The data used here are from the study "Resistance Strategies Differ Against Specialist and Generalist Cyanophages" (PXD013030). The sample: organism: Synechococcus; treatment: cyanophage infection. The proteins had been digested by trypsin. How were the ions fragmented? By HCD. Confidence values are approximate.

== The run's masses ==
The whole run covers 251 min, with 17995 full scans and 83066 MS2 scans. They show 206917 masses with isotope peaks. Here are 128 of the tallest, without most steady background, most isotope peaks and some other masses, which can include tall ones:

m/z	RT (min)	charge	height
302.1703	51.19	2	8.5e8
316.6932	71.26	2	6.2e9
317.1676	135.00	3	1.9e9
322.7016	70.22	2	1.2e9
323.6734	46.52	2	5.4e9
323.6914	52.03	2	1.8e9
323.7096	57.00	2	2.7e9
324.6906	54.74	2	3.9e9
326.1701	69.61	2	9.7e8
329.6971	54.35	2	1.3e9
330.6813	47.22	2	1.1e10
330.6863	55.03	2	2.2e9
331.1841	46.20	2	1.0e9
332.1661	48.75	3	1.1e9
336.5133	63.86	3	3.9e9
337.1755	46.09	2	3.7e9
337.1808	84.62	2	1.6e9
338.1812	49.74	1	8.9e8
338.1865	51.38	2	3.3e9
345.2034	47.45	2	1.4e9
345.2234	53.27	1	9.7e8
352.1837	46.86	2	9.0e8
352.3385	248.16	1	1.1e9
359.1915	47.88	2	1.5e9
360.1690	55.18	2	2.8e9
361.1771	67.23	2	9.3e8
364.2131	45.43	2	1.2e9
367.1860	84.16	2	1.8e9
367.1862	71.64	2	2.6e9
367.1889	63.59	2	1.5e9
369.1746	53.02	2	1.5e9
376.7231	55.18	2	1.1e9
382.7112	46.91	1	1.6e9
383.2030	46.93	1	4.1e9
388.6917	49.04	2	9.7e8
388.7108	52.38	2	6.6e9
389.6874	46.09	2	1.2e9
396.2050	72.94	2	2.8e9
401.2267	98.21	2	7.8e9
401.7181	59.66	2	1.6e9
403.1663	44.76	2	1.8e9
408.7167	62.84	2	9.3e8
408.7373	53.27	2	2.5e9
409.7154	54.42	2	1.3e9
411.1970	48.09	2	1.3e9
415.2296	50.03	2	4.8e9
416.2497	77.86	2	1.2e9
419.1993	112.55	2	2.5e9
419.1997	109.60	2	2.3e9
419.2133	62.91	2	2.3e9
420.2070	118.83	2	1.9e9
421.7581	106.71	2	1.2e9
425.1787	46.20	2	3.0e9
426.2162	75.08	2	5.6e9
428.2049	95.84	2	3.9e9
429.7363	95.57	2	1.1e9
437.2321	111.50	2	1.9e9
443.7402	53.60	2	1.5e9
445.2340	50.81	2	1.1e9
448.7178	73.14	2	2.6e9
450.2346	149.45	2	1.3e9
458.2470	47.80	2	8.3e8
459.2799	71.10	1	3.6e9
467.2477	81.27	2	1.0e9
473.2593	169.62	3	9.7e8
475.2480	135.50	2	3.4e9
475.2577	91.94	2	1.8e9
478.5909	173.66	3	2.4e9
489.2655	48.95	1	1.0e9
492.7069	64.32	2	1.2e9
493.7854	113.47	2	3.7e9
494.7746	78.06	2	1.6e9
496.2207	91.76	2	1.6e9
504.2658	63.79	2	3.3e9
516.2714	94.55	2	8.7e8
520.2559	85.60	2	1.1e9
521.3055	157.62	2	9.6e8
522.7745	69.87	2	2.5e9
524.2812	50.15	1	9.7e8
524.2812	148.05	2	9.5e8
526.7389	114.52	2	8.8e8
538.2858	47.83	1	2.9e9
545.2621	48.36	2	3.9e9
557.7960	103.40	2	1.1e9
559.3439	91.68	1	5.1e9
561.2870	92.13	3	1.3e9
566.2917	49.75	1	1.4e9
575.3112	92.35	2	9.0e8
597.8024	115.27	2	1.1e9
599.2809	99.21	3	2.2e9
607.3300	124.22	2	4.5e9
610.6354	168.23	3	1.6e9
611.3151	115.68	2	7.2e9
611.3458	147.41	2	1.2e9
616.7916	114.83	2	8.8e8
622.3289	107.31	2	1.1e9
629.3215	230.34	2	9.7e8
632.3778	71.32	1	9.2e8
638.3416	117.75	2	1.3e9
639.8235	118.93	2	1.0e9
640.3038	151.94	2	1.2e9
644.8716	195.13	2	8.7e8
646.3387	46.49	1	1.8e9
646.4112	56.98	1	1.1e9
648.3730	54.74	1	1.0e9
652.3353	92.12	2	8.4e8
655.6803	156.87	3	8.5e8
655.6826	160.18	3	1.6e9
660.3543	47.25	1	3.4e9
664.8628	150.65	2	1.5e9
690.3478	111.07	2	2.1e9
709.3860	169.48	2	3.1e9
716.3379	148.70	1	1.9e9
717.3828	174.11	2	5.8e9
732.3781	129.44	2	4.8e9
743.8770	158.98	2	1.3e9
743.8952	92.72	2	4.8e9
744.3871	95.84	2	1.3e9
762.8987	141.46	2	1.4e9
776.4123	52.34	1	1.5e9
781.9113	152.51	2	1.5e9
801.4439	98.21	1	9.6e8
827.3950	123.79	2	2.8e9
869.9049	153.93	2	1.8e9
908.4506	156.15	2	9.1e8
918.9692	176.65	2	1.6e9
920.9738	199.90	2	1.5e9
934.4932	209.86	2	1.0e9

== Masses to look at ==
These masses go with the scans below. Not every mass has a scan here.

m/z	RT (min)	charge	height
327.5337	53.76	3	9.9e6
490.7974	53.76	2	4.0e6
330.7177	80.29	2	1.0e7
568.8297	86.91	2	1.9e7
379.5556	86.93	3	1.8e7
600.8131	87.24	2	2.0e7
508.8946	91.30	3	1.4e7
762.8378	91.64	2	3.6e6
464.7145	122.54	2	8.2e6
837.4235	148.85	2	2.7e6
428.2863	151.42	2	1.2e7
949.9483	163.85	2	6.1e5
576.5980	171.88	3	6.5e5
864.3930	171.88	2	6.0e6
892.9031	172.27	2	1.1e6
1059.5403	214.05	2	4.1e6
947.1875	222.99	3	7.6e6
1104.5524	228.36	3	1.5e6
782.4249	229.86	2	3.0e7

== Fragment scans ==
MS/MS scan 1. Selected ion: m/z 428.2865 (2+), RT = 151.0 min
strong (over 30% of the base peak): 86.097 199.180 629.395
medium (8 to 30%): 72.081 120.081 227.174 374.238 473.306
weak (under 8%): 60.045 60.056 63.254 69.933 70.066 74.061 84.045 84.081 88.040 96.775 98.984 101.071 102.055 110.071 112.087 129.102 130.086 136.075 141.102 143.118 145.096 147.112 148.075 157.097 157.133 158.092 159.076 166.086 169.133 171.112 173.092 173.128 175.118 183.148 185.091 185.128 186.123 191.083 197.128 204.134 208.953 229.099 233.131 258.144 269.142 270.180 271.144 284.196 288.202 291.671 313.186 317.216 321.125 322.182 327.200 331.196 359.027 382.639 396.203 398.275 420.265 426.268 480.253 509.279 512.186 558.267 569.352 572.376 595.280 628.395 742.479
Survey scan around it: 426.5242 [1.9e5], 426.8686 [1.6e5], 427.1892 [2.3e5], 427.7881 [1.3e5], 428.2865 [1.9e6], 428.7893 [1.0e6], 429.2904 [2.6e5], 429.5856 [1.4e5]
Assignment: ILGVVGLGK
Assignment confidence: 99%
Runners-up: none
Ion assignments: 72.081 V immonium | 84.081 K-NH3 immonium | 86.097 L/I immonium | 129.102 y1-H2O | 130.086 y1-NH3 | 143.118 int LG-CO | 147.112 y1 | 157.097 int GV | 171.112 int LG | 186.123 y2-H2O | 199.180 a2 | 204.134 y2 | 227.174 b2 | 270.180 int LGV | 284.196 b3 | 313.186 int GVVG | 317.216 y3 | 327.200 int VGLG | 374.238 y4 | 473.306 y5 | 572.376 y6 | 629.395 y7 | 742.479 y8

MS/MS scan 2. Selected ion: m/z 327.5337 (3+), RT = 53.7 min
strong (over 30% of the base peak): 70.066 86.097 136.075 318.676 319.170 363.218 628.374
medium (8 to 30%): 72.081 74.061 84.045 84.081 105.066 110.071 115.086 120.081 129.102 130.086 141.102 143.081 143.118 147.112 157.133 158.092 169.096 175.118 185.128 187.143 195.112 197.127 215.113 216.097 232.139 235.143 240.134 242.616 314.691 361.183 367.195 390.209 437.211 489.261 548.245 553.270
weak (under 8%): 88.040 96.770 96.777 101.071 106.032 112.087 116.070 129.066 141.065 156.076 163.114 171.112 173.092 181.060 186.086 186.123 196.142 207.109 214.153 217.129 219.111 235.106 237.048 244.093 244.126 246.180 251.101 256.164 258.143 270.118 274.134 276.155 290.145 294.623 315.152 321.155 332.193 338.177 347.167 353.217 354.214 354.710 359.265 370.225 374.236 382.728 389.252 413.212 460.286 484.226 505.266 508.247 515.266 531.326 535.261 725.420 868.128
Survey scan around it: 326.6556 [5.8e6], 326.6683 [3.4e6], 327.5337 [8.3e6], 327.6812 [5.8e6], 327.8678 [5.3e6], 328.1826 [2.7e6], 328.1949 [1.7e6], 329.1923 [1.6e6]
Assignment: LAAPPAAK[Carbamidomethyl]GK
Assignment confidence: 75%
Runners-up: another sequence or form (25%)
Ion assignments: 70.066 P immonium | 74.061 y1²⁺ | 84.081 K-NH3 immonium | 86.097 L/I immonium | 129.102 y1-H2O | 130.086 y1-NH3 | 147.112 y1 | 157.133 a2 | 185.128 b2 | 186.123 y2-H2O | 240.134 int AAP | 256.164 b3 | 314.691 y6²⁺ | 353.217 b4 | 354.710 y7-NH3²⁺ | 363.218 y7²⁺ | 389.252 y3 | 460.286 y4 | 531.326 y5 | 628.374 y6 | 725.420 y7

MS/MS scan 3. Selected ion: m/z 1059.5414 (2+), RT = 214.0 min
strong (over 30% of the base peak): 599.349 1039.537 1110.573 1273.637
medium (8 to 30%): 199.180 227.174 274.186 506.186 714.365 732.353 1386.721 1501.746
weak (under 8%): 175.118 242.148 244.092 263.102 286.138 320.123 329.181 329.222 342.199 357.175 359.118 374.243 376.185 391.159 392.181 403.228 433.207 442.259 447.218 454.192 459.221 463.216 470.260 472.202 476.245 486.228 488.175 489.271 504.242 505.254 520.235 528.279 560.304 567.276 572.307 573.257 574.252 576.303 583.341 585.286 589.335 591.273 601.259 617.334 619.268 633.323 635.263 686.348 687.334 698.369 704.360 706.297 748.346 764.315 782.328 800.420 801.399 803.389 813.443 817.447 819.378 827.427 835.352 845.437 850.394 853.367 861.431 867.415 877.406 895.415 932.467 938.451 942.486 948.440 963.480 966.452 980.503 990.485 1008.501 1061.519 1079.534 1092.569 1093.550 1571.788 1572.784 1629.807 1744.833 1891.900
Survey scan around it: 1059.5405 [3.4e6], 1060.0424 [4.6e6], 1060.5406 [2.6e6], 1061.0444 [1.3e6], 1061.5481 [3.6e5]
Assignment: ILFDGADLYAPEVDPVEVR
Assignment confidence: 99%
Runners-up: none
Ion assignments: 175.118 y1 | 199.180 a2 | 227.174 b2 | 244.092 int DGA | 263.102 int FD | 274.186 y2 | 320.123 int FDG | 357.175 int GADL | 359.118 int DGAD | 374.243 b3 | 376.185 int LFD | 391.159 int FDGA | 392.181 int DLY | 403.228 y3 | 433.207 int LFDG | 463.216 int ADLY | 489.271 b4 | 528.279 b5-H2O | 599.349 y5 | 704.360 a7 | 732.353 b7 | 813.443 y7 | 817.447 a8 | 827.427 b8-H2O | 845.437 b8 | 942.486 y8 | 980.503 a9 | 990.485 b9-H2O | 1008.501 b9 | 1039.537 y9 | 1061.519 b10-H2O | 1079.534 b10 | 1092.569 y10-H2O | 1093.550 y10-NH3 | 1110.573 y10 | 1273.637 y11 | 1386.721 y12 | 1501.746 y13 | 1572.784 y14 | 1629.807 y15 | 1744.833 y16 | 1891.900 y17

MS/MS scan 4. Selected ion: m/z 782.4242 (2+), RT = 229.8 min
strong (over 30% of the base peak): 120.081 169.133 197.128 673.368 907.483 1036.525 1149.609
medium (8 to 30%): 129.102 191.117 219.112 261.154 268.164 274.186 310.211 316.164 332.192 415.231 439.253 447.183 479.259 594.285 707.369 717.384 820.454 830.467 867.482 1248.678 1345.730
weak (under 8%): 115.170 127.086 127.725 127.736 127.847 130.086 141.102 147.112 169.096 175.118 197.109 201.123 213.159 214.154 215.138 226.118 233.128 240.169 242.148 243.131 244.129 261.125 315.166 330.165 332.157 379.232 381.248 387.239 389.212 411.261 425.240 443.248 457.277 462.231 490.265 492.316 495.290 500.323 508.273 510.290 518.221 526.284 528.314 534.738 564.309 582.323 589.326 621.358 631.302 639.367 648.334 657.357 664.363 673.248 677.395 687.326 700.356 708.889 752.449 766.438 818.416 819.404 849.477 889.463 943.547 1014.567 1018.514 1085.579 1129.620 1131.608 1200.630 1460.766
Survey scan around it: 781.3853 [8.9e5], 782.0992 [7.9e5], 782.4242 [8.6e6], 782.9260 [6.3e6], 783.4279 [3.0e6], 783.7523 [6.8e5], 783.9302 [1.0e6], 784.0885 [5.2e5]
Assignment: no peptide assigned

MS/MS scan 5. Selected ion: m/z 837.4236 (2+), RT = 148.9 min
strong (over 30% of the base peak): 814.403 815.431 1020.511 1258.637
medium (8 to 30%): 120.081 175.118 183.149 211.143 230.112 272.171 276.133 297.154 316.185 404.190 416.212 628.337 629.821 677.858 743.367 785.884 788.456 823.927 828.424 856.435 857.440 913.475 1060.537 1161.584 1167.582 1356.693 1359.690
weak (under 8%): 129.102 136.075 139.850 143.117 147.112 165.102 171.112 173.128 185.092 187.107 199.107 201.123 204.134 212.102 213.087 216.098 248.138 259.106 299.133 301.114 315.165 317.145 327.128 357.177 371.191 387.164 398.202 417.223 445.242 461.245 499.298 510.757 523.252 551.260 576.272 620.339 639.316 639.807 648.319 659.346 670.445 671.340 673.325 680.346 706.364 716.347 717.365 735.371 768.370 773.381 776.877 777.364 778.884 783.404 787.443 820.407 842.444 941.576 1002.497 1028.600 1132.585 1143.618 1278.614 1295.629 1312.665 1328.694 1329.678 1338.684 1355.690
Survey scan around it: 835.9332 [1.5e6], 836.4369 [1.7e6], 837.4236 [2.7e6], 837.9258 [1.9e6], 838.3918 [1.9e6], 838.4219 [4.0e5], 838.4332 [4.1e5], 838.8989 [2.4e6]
Assignment: VSQTPTFVADENLPR
Assignment confidence: 99%
Runners-up: none
Ion assignments: 120.081 F immonium | 175.118 y1 | 187.107 b2 | 272.171 y2 | 297.154 b3-H2O | 299.133 int SQT-H2O | 315.165 b3 | 317.145 int SQT | 357.177 int ENL | 398.202 b4-H2O | 416.212 b4 | 445.242 int PTFV | 499.298 y4 | 628.337 y5 | 629.821 y11²⁺ | 671.340 y12-H2O²⁺ | 680.346 y12²⁺ | 735.371 y13-H2O²⁺ | 743.367 y6 | 778.884 y14-H2O²⁺ | 814.403 y7 | 828.424 p-H2O²⁺ | 842.444 b8-H2O | 913.475 y8 | 1060.537 y9 | 1161.584 y10 | 1258.637 y11 | 1359.690 y12

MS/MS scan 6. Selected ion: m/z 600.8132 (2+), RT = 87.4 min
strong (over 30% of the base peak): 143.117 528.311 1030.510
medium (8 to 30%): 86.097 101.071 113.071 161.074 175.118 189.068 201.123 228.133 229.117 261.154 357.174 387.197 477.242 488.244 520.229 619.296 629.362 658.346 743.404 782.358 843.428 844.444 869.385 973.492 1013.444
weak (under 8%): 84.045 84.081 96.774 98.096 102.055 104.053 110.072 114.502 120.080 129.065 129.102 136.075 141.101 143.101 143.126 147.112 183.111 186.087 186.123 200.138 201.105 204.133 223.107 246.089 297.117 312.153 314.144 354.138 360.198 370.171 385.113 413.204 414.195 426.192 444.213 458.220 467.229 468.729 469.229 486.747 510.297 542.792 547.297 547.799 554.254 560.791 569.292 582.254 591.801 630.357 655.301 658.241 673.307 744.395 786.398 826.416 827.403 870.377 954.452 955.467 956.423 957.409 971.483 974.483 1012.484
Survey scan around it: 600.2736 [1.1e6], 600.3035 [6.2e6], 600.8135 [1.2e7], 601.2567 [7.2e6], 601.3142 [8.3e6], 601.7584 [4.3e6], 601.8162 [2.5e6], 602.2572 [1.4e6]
Assignment: unidentified

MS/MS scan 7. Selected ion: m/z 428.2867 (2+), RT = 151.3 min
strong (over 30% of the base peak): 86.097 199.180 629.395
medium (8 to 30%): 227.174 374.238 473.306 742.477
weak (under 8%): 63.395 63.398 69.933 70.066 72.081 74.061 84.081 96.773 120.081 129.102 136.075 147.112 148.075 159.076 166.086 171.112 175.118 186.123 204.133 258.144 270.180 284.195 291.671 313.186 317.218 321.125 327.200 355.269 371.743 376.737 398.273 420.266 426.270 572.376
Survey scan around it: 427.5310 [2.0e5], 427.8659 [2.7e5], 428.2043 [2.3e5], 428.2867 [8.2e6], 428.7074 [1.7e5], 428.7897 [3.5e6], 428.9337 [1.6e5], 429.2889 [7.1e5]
Same precursor as scan 1 and at about the same time. Shared peaks include scan 1's y1, y2, y3, y4, y5, y6, y7 and y8.
Assignment: ILGVVGLGK
Assignment confidence: 99%
Runners-up: none
Ion assignments: 72.081 V immonium | 84.081 K-NH3 immonium | 86.097 L/I immonium | 129.102 y1-H2O | 147.112 y1 | 171.112 int LG | 186.123 y2-H2O | 199.180 a2 | 204.133 y2 | 227.174 b2 | 270.180 int LGV | 284.195 b3 | 313.186 int GVVG | 317.218 y3 | 327.200 int VGLG | 371.743 y8²⁺ | 374.238 y4 | 473.306 y5 | 572.376 y6 | 629.395 y7 | 742.477 y8

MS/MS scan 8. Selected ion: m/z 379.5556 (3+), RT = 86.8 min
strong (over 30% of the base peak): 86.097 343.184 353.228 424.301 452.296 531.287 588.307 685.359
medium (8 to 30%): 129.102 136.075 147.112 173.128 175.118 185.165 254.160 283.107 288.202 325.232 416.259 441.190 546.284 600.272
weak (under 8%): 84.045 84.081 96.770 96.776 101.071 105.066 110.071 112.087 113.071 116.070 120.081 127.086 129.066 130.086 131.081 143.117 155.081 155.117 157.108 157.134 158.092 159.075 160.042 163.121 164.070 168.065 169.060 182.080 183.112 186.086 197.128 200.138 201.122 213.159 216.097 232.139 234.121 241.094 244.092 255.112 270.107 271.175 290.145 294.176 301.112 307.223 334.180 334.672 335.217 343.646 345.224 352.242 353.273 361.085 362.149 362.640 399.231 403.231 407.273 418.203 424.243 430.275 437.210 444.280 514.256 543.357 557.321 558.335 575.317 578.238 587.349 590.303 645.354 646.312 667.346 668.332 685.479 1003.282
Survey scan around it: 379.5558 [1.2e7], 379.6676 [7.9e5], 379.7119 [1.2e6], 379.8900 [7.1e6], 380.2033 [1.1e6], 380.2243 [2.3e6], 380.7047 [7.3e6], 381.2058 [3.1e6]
Assignment: RPVVPGDQLR
Assignment confidence: 99%
Runners-up: none
Ion assignments: 84.045 Q-NH3 immonium | 86.097 L/I immonium | 101.071 Q immonium | 112.087 R-NH3 immonium | 127.086 int PG-CO | 155.081 int PG | 157.108 y1-H2O | 158.092 y1-NH3 | 175.118 y1 | 197.128 int PV | 216.097 int DQ-CO | 244.092 int DQ | 254.160 b2 | 270.107 int PGD | 271.175 y2-NH3 | 288.202 y2 | 301.112 int GDQ | 325.232 a3 | 334.180 y6-H2O²⁺ | 334.672 y6-NH3²⁺ | 335.217 b3-H2O | 343.184 y6²⁺ | 353.228 b3 | 399.231 y3-NH3 | 416.259 y3 | 424.301 a4 | 452.296 b4 | 514.256 y4-NH3 | 531.287 y4 | 588.307 y5 | 667.346 y6-H2O | 668.332 y6-NH3 | 685.359 y6

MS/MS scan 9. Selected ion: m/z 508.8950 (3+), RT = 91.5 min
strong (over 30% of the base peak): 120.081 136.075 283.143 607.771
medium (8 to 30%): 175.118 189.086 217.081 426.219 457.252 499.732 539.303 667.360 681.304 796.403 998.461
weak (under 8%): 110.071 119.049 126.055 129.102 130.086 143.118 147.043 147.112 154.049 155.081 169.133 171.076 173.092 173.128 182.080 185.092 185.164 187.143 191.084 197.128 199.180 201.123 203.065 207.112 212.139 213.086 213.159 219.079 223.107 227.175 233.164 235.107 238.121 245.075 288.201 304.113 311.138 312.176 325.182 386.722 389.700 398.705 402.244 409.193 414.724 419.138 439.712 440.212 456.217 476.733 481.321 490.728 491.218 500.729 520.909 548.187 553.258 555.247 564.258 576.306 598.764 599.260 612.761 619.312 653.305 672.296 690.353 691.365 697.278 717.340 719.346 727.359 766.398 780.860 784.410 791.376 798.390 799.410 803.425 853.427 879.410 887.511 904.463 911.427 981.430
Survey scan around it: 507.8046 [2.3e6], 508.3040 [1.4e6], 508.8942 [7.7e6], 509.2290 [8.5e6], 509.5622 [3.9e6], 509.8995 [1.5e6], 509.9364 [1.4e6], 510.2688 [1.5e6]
Assignment: YFSESDEQINHR
Assignment confidence: 99%
Runners-up: none
Ion assignments: 110.071 H immonium | 120.081 F immonium | 136.075 Y immonium | 175.118 y1 | 189.086 int SE-CO | 203.065 int SD | 207.112 int FS-CO | 217.081 int SE | 235.107 int FS | 245.075 int DE | 283.143 a2 | 304.113 int SES | 311.138 b2 | 312.176 y2 | 389.700 y6-H2O²⁺ | 398.705 y6²⁺ | 409.193 y3-NH3 | 419.138 int SESD | 426.219 y3 | 456.217 y7²⁺ | 490.728 y8-H2O²⁺ | 491.218 y8-NH3²⁺ | 499.732 y8²⁺ | 539.303 y4 | 555.247 y9-H2O²⁺ | 564.258 y9²⁺ | 598.764 y10-H2O²⁺ | 599.260 y10-NH3²⁺ | 607.771 y10²⁺ | 667.360 y5 | 672.296 y11-H2O²⁺ | 681.304 y11²⁺ | 796.403 y6 | 911.427 y7 | 981.430 y8-NH3 | 998.461 y8

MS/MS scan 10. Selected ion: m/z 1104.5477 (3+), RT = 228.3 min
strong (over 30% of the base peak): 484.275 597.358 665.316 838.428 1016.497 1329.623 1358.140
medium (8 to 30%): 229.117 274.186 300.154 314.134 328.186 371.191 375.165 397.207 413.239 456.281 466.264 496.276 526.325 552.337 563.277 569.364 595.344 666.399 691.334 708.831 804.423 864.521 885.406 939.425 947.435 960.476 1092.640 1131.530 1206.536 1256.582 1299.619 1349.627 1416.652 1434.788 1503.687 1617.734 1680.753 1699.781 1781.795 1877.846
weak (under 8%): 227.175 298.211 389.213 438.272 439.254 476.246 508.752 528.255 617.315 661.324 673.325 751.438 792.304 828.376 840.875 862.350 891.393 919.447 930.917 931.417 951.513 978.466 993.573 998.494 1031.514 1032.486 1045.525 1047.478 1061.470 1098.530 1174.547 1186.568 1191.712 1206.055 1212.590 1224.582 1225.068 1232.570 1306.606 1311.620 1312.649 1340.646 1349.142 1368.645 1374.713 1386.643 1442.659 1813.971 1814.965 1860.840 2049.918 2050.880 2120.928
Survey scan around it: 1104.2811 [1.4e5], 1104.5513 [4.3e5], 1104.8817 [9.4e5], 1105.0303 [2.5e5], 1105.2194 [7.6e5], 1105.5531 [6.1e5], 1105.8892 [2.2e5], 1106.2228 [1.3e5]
Assignment: no peptide assigned

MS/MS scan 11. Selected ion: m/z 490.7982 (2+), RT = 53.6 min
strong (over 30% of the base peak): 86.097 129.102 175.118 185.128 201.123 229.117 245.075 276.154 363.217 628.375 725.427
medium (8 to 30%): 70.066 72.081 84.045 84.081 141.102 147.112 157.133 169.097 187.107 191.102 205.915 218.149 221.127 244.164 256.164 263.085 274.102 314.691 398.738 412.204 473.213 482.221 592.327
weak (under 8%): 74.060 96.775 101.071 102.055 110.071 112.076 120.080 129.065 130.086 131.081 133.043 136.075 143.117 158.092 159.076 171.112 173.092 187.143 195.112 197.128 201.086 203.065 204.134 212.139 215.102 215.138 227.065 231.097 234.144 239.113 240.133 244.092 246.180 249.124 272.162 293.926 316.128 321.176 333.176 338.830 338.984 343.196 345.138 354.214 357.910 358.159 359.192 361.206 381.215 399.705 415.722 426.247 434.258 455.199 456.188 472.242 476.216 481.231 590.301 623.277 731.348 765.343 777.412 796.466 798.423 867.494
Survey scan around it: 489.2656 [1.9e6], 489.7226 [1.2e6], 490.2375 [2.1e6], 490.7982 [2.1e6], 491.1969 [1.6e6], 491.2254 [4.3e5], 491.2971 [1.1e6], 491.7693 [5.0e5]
Assignment: LAAPPAAK[Carbamidomethyl]GK
Assignment confidence: 70%
Runners-up: another sequence or form (30%)
Ion assignments: 70.066 P immonium | 84.081 K-NH3 immonium | 86.097 L/I immonium | 129.102 y1-H2O | 130.086 y1-NH3 | 147.112 y1 | 157.133 a2 | 185.128 b2 | 187.107 y2-NH3 | 204.134 y2 | 240.133 int AAP | 256.164 b3 | 314.691 y6²⁺ | 363.217 y7²⁺ | 398.738 y8²⁺ | 434.258 y9²⁺ | 628.375 y6 | 725.427 y7 | 796.466 y8 | 867.494 y9

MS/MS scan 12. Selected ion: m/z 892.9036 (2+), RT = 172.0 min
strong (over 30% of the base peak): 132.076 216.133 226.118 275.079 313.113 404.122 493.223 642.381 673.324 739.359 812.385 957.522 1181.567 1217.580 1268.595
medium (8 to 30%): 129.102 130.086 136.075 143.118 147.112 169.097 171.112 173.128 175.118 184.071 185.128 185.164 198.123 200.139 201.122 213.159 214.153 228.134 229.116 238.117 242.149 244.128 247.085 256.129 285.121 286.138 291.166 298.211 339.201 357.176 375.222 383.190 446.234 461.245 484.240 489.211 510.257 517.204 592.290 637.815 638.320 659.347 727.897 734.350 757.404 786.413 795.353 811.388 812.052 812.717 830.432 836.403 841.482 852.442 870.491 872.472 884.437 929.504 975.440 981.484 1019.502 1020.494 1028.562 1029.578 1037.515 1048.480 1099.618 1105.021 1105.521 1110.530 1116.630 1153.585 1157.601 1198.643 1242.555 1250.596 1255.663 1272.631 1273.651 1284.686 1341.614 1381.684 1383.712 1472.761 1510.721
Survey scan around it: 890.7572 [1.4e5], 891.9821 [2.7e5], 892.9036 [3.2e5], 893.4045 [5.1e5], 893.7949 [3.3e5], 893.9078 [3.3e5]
Assignment: [Carbamidomethyl]-GC[Carbamidomethyl]EISAEEIFVSDGSK
Assignment confidence: 90%
Runners-up: none
Ion assignments: 129.102 y1-H2O | 130.086 y1-NH3 | 147.112 y1 | 216.133 y2-H2O | 247.085 a2 | 275.079 b2 | 291.166 y3 | 404.122 b3 | 489.211 a4 | 493.223 y5 | 517.204 b4 | 592.290 y6 | 739.359 y7 | 852.442 y8 | 981.484 y9 | 1110.530 y10 | 1181.567 y11 | 1250.596 y12-H2O | 1268.595 y12 | 1381.684 y13 | 1510.721 y14

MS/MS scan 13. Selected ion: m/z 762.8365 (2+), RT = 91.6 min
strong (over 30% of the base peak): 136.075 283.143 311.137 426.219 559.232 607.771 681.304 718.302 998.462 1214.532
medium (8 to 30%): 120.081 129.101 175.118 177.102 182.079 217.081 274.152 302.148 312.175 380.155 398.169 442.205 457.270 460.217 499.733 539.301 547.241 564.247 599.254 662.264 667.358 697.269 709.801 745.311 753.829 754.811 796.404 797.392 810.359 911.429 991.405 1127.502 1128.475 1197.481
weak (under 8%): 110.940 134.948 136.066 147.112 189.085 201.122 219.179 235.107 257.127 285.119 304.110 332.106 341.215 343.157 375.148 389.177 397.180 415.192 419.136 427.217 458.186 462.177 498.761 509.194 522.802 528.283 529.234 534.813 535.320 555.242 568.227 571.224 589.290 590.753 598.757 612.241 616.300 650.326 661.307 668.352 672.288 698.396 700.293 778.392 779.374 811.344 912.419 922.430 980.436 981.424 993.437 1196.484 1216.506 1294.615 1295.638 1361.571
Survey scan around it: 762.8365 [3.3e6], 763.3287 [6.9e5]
Same neutral mass as scan 9, at another charge and at about the same time. Shared peaks include that scan's y4, y5, y6, y7, y8, y8²⁺, y10²⁺ and y11²⁺.
Assignment: YFSESDEQINHR
Assignment confidence: 99%
Runners-up: none
Ion assignments: 120.081 F immonium | 136.075 Y immonium | 175.118 y1 | 189.085 int SE-CO | 217.081 int SE | 235.107 int FS | 283.143 a2 | 304.110 int SES | 311.137 b2 | 312.175 y2 | 332.106 int ESD | 380.155 b3-H2O | 398.169 b3 | 419.136 int SESD | 426.219 y3 | 499.733 y8²⁺ | 539.301 y4 | 599.254 y10-NH3²⁺ | 607.771 y10²⁺ | 667.358 y5 | 681.304 y11²⁺ | 753.829 p-H2O²⁺ | 778.392 y6-H2O | 779.374 y6-NH3 | 796.404 y6 | 911.429 y7 | 998.462 y8 | 1127.502 y9 | 1214.532 y10

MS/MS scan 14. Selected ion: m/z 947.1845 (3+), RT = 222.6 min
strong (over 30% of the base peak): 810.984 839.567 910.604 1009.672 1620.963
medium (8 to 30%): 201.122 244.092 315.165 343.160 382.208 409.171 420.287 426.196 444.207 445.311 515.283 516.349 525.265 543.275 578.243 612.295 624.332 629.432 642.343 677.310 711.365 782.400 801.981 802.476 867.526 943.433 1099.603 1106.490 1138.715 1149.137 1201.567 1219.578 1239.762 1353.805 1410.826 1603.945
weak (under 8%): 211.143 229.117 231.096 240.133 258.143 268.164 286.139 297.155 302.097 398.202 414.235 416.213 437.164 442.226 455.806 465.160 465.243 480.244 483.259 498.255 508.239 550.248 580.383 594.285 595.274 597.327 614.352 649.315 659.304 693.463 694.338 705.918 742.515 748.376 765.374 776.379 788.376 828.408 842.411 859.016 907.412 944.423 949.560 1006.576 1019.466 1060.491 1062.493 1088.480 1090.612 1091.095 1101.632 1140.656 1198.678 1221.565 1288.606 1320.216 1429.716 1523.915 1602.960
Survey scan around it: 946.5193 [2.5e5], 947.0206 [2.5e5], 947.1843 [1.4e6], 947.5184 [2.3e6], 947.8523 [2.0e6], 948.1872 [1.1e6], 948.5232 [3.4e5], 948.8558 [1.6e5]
Assignment: SLGGEVVGEDYLPLGNTEVAPIIAK[Carbamidomethyl]IK
Assignment confidence: 65%
Runners-up: SLGGEVVGEDYLPLGNTEVAPIIAKIK[Carbamidomethyl] (5%); another sequence or form (30%)
Ion assignments, assuming the first: 201.122 b2 | 211.143 int LP | 229.117 int EV | 231.096 int TE | 240.133 b3-H2O | 244.092 int GGE | 258.143 b3 | 268.164 int PLG | 286.139 int GEV | 297.155 b4-H2O | 302.097 int GED | 315.165 b4 | 343.160 int GGEV | 382.208 int PLGN | 416.213 a5 | 420.287 y7²⁺ | 426.196 b5-H2O | 444.207 b5 | 445.311 y3 | 455.806 y8²⁺ | 465.160 int GEDY | 515.283 a6 | 516.349 y4 | 525.265 b6-H2O | 543.275 b6 | 580.383 int PIIAK[Carbamidomethyl] | 612.295 int PLGNTE | 614.352 a7 | 624.332 b7-H2O | 629.432 y5 | 642.343 b7 | 693.463 int PIIAK[Carbamidomethyl]I | 705.918 y13²⁺ | 742.515 y6 | 801.981 y15-H2O²⁺ | 802.476 y15-NH3²⁺ | 810.984 y15²⁺ | 828.408 b9 | 839.567 y7 | 859.016 y16-NH3²⁺ | 867.526 y16²⁺ | 910.604 y8 | 943.433 b10 | 1006.576 y18²⁺ | 1009.672 y9 | 1088.480 b11-H2O | 1091.095 y20-NH3²⁺ | 1099.603 y20²⁺ | 1106.490 b11 | 1138.715 y10 | 1149.137 y21²⁺ | 1198.678 y22²⁺ | 1201.567 b12-H2O | 1219.578 b12 | 1239.762 y11 | 1320.216 y25²⁺ | 1353.805 y12 | 1410.826 y13 | 1429.716 b14 | 1523.915 y14 | 1602.960 y15-H2O | 1603.945 y15-NH3 | 1620.963 y15

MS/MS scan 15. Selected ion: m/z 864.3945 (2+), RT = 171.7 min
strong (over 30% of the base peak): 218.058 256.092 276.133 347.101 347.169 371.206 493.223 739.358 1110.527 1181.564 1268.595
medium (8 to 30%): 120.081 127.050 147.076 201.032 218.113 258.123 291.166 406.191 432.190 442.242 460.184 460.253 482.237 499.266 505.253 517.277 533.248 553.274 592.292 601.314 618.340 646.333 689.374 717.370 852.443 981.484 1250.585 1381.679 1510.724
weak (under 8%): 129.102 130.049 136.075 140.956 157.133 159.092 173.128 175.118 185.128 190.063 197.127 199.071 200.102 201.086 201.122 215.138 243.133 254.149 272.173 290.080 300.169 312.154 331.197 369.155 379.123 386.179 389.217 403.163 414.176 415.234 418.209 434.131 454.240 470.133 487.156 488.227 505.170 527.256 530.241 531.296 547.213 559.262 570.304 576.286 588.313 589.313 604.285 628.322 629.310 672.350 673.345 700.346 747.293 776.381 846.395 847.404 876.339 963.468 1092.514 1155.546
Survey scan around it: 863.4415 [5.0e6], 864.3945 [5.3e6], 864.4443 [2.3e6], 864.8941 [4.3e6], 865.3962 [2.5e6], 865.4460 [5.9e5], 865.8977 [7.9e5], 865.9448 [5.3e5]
Compared with scan 12, the neutral mass is about 57.02 Da lighter. The peaks in common include scan 12's y7, y8, y9, y10, y11, y12, y13 and y14. Shifted by that mass: that scan's b2 to 218.058, b3 to 347.101, b4 to 460.184.
Assignment: GC[Carbamidomethyl]EISAEEIFVSDGSK
Assignment confidence: 99%
Runners-up: none
Ion assignments: 120.081 F immonium | 129.102 y1-H2O | 173.128 int IS-CO | 190.063 a2 | 201.086 int AE | 201.122 int IS | 215.138 int EI-CO | 218.058 b2 | 243.133 int EI | 290.080 int C[Carbamidomethyl]E | 291.166 y3 | 347.101 b3 | 403.163 int C[Carbamidomethyl]EI | 406.191 y4 | 418.209 y8-NH3²⁺ | 432.190 a4 | 460.184 b4 | 482.237 y9-H2O²⁺ | 493.223 y5 | 547.213 b5 | 592.292 y6 | 739.358 y7 | 747.293 b7 | 852.443 y8 | 876.339 b8 | 963.468 y9-H2O | 981.484 y9 | 1092.514 y10-H2O | 1110.527 y10 | 1181.564 y11 | 1250.585 y12-H2O | 1268.595 y12 | 1381.679 y13 | 1510.724 y14

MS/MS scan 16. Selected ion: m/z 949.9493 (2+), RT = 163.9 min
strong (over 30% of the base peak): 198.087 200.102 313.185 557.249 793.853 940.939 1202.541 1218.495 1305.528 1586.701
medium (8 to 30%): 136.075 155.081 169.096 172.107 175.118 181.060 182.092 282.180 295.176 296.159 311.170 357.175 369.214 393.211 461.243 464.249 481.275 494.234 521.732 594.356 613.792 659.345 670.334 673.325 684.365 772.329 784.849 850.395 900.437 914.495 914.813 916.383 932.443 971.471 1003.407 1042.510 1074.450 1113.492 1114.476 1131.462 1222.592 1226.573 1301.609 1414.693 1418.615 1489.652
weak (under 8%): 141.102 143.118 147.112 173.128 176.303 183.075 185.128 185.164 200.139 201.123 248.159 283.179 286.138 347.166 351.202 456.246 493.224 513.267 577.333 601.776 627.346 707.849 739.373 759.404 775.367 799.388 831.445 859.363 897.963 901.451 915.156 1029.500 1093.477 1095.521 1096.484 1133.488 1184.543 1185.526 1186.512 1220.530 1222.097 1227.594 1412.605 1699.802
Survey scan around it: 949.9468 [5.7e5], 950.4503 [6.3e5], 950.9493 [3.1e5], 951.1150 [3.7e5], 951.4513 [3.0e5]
Assignment: none found

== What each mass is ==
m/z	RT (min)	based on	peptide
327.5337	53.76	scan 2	LAAPPAAK[Carbamidomethyl]GK (uncertain)
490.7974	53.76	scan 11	LAAPPAAK[Carbamidomethyl]GK (uncertain)
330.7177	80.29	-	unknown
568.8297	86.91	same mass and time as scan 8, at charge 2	RPVVPGDQLR
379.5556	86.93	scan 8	RPVVPGDQLR
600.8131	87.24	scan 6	unknown
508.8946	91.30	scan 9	YFSESDEQINHR
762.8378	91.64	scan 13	YFSESDEQINHR
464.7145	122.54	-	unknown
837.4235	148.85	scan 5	VSQTPTFVADENLPR
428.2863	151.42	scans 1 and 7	ILGVVGLGK
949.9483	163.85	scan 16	unknown
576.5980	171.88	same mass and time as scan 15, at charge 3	GC[Carbamidomethyl]EISAEEIFVSDGSK
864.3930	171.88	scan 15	GC[Carbamidomethyl]EISAEEIFVSDGSK
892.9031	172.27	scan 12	[Carbamidomethyl]-GC[Carbamidomethyl]EISAEEIFVSDGSK
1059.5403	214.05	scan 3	ILFDGADLYAPEVDPVEVR
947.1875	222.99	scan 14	SLGGEVVGEDYLPLGNTEVAPIIAK[Carbamidomethyl]IK (uncertain)
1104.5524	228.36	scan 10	unknown
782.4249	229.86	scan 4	unknown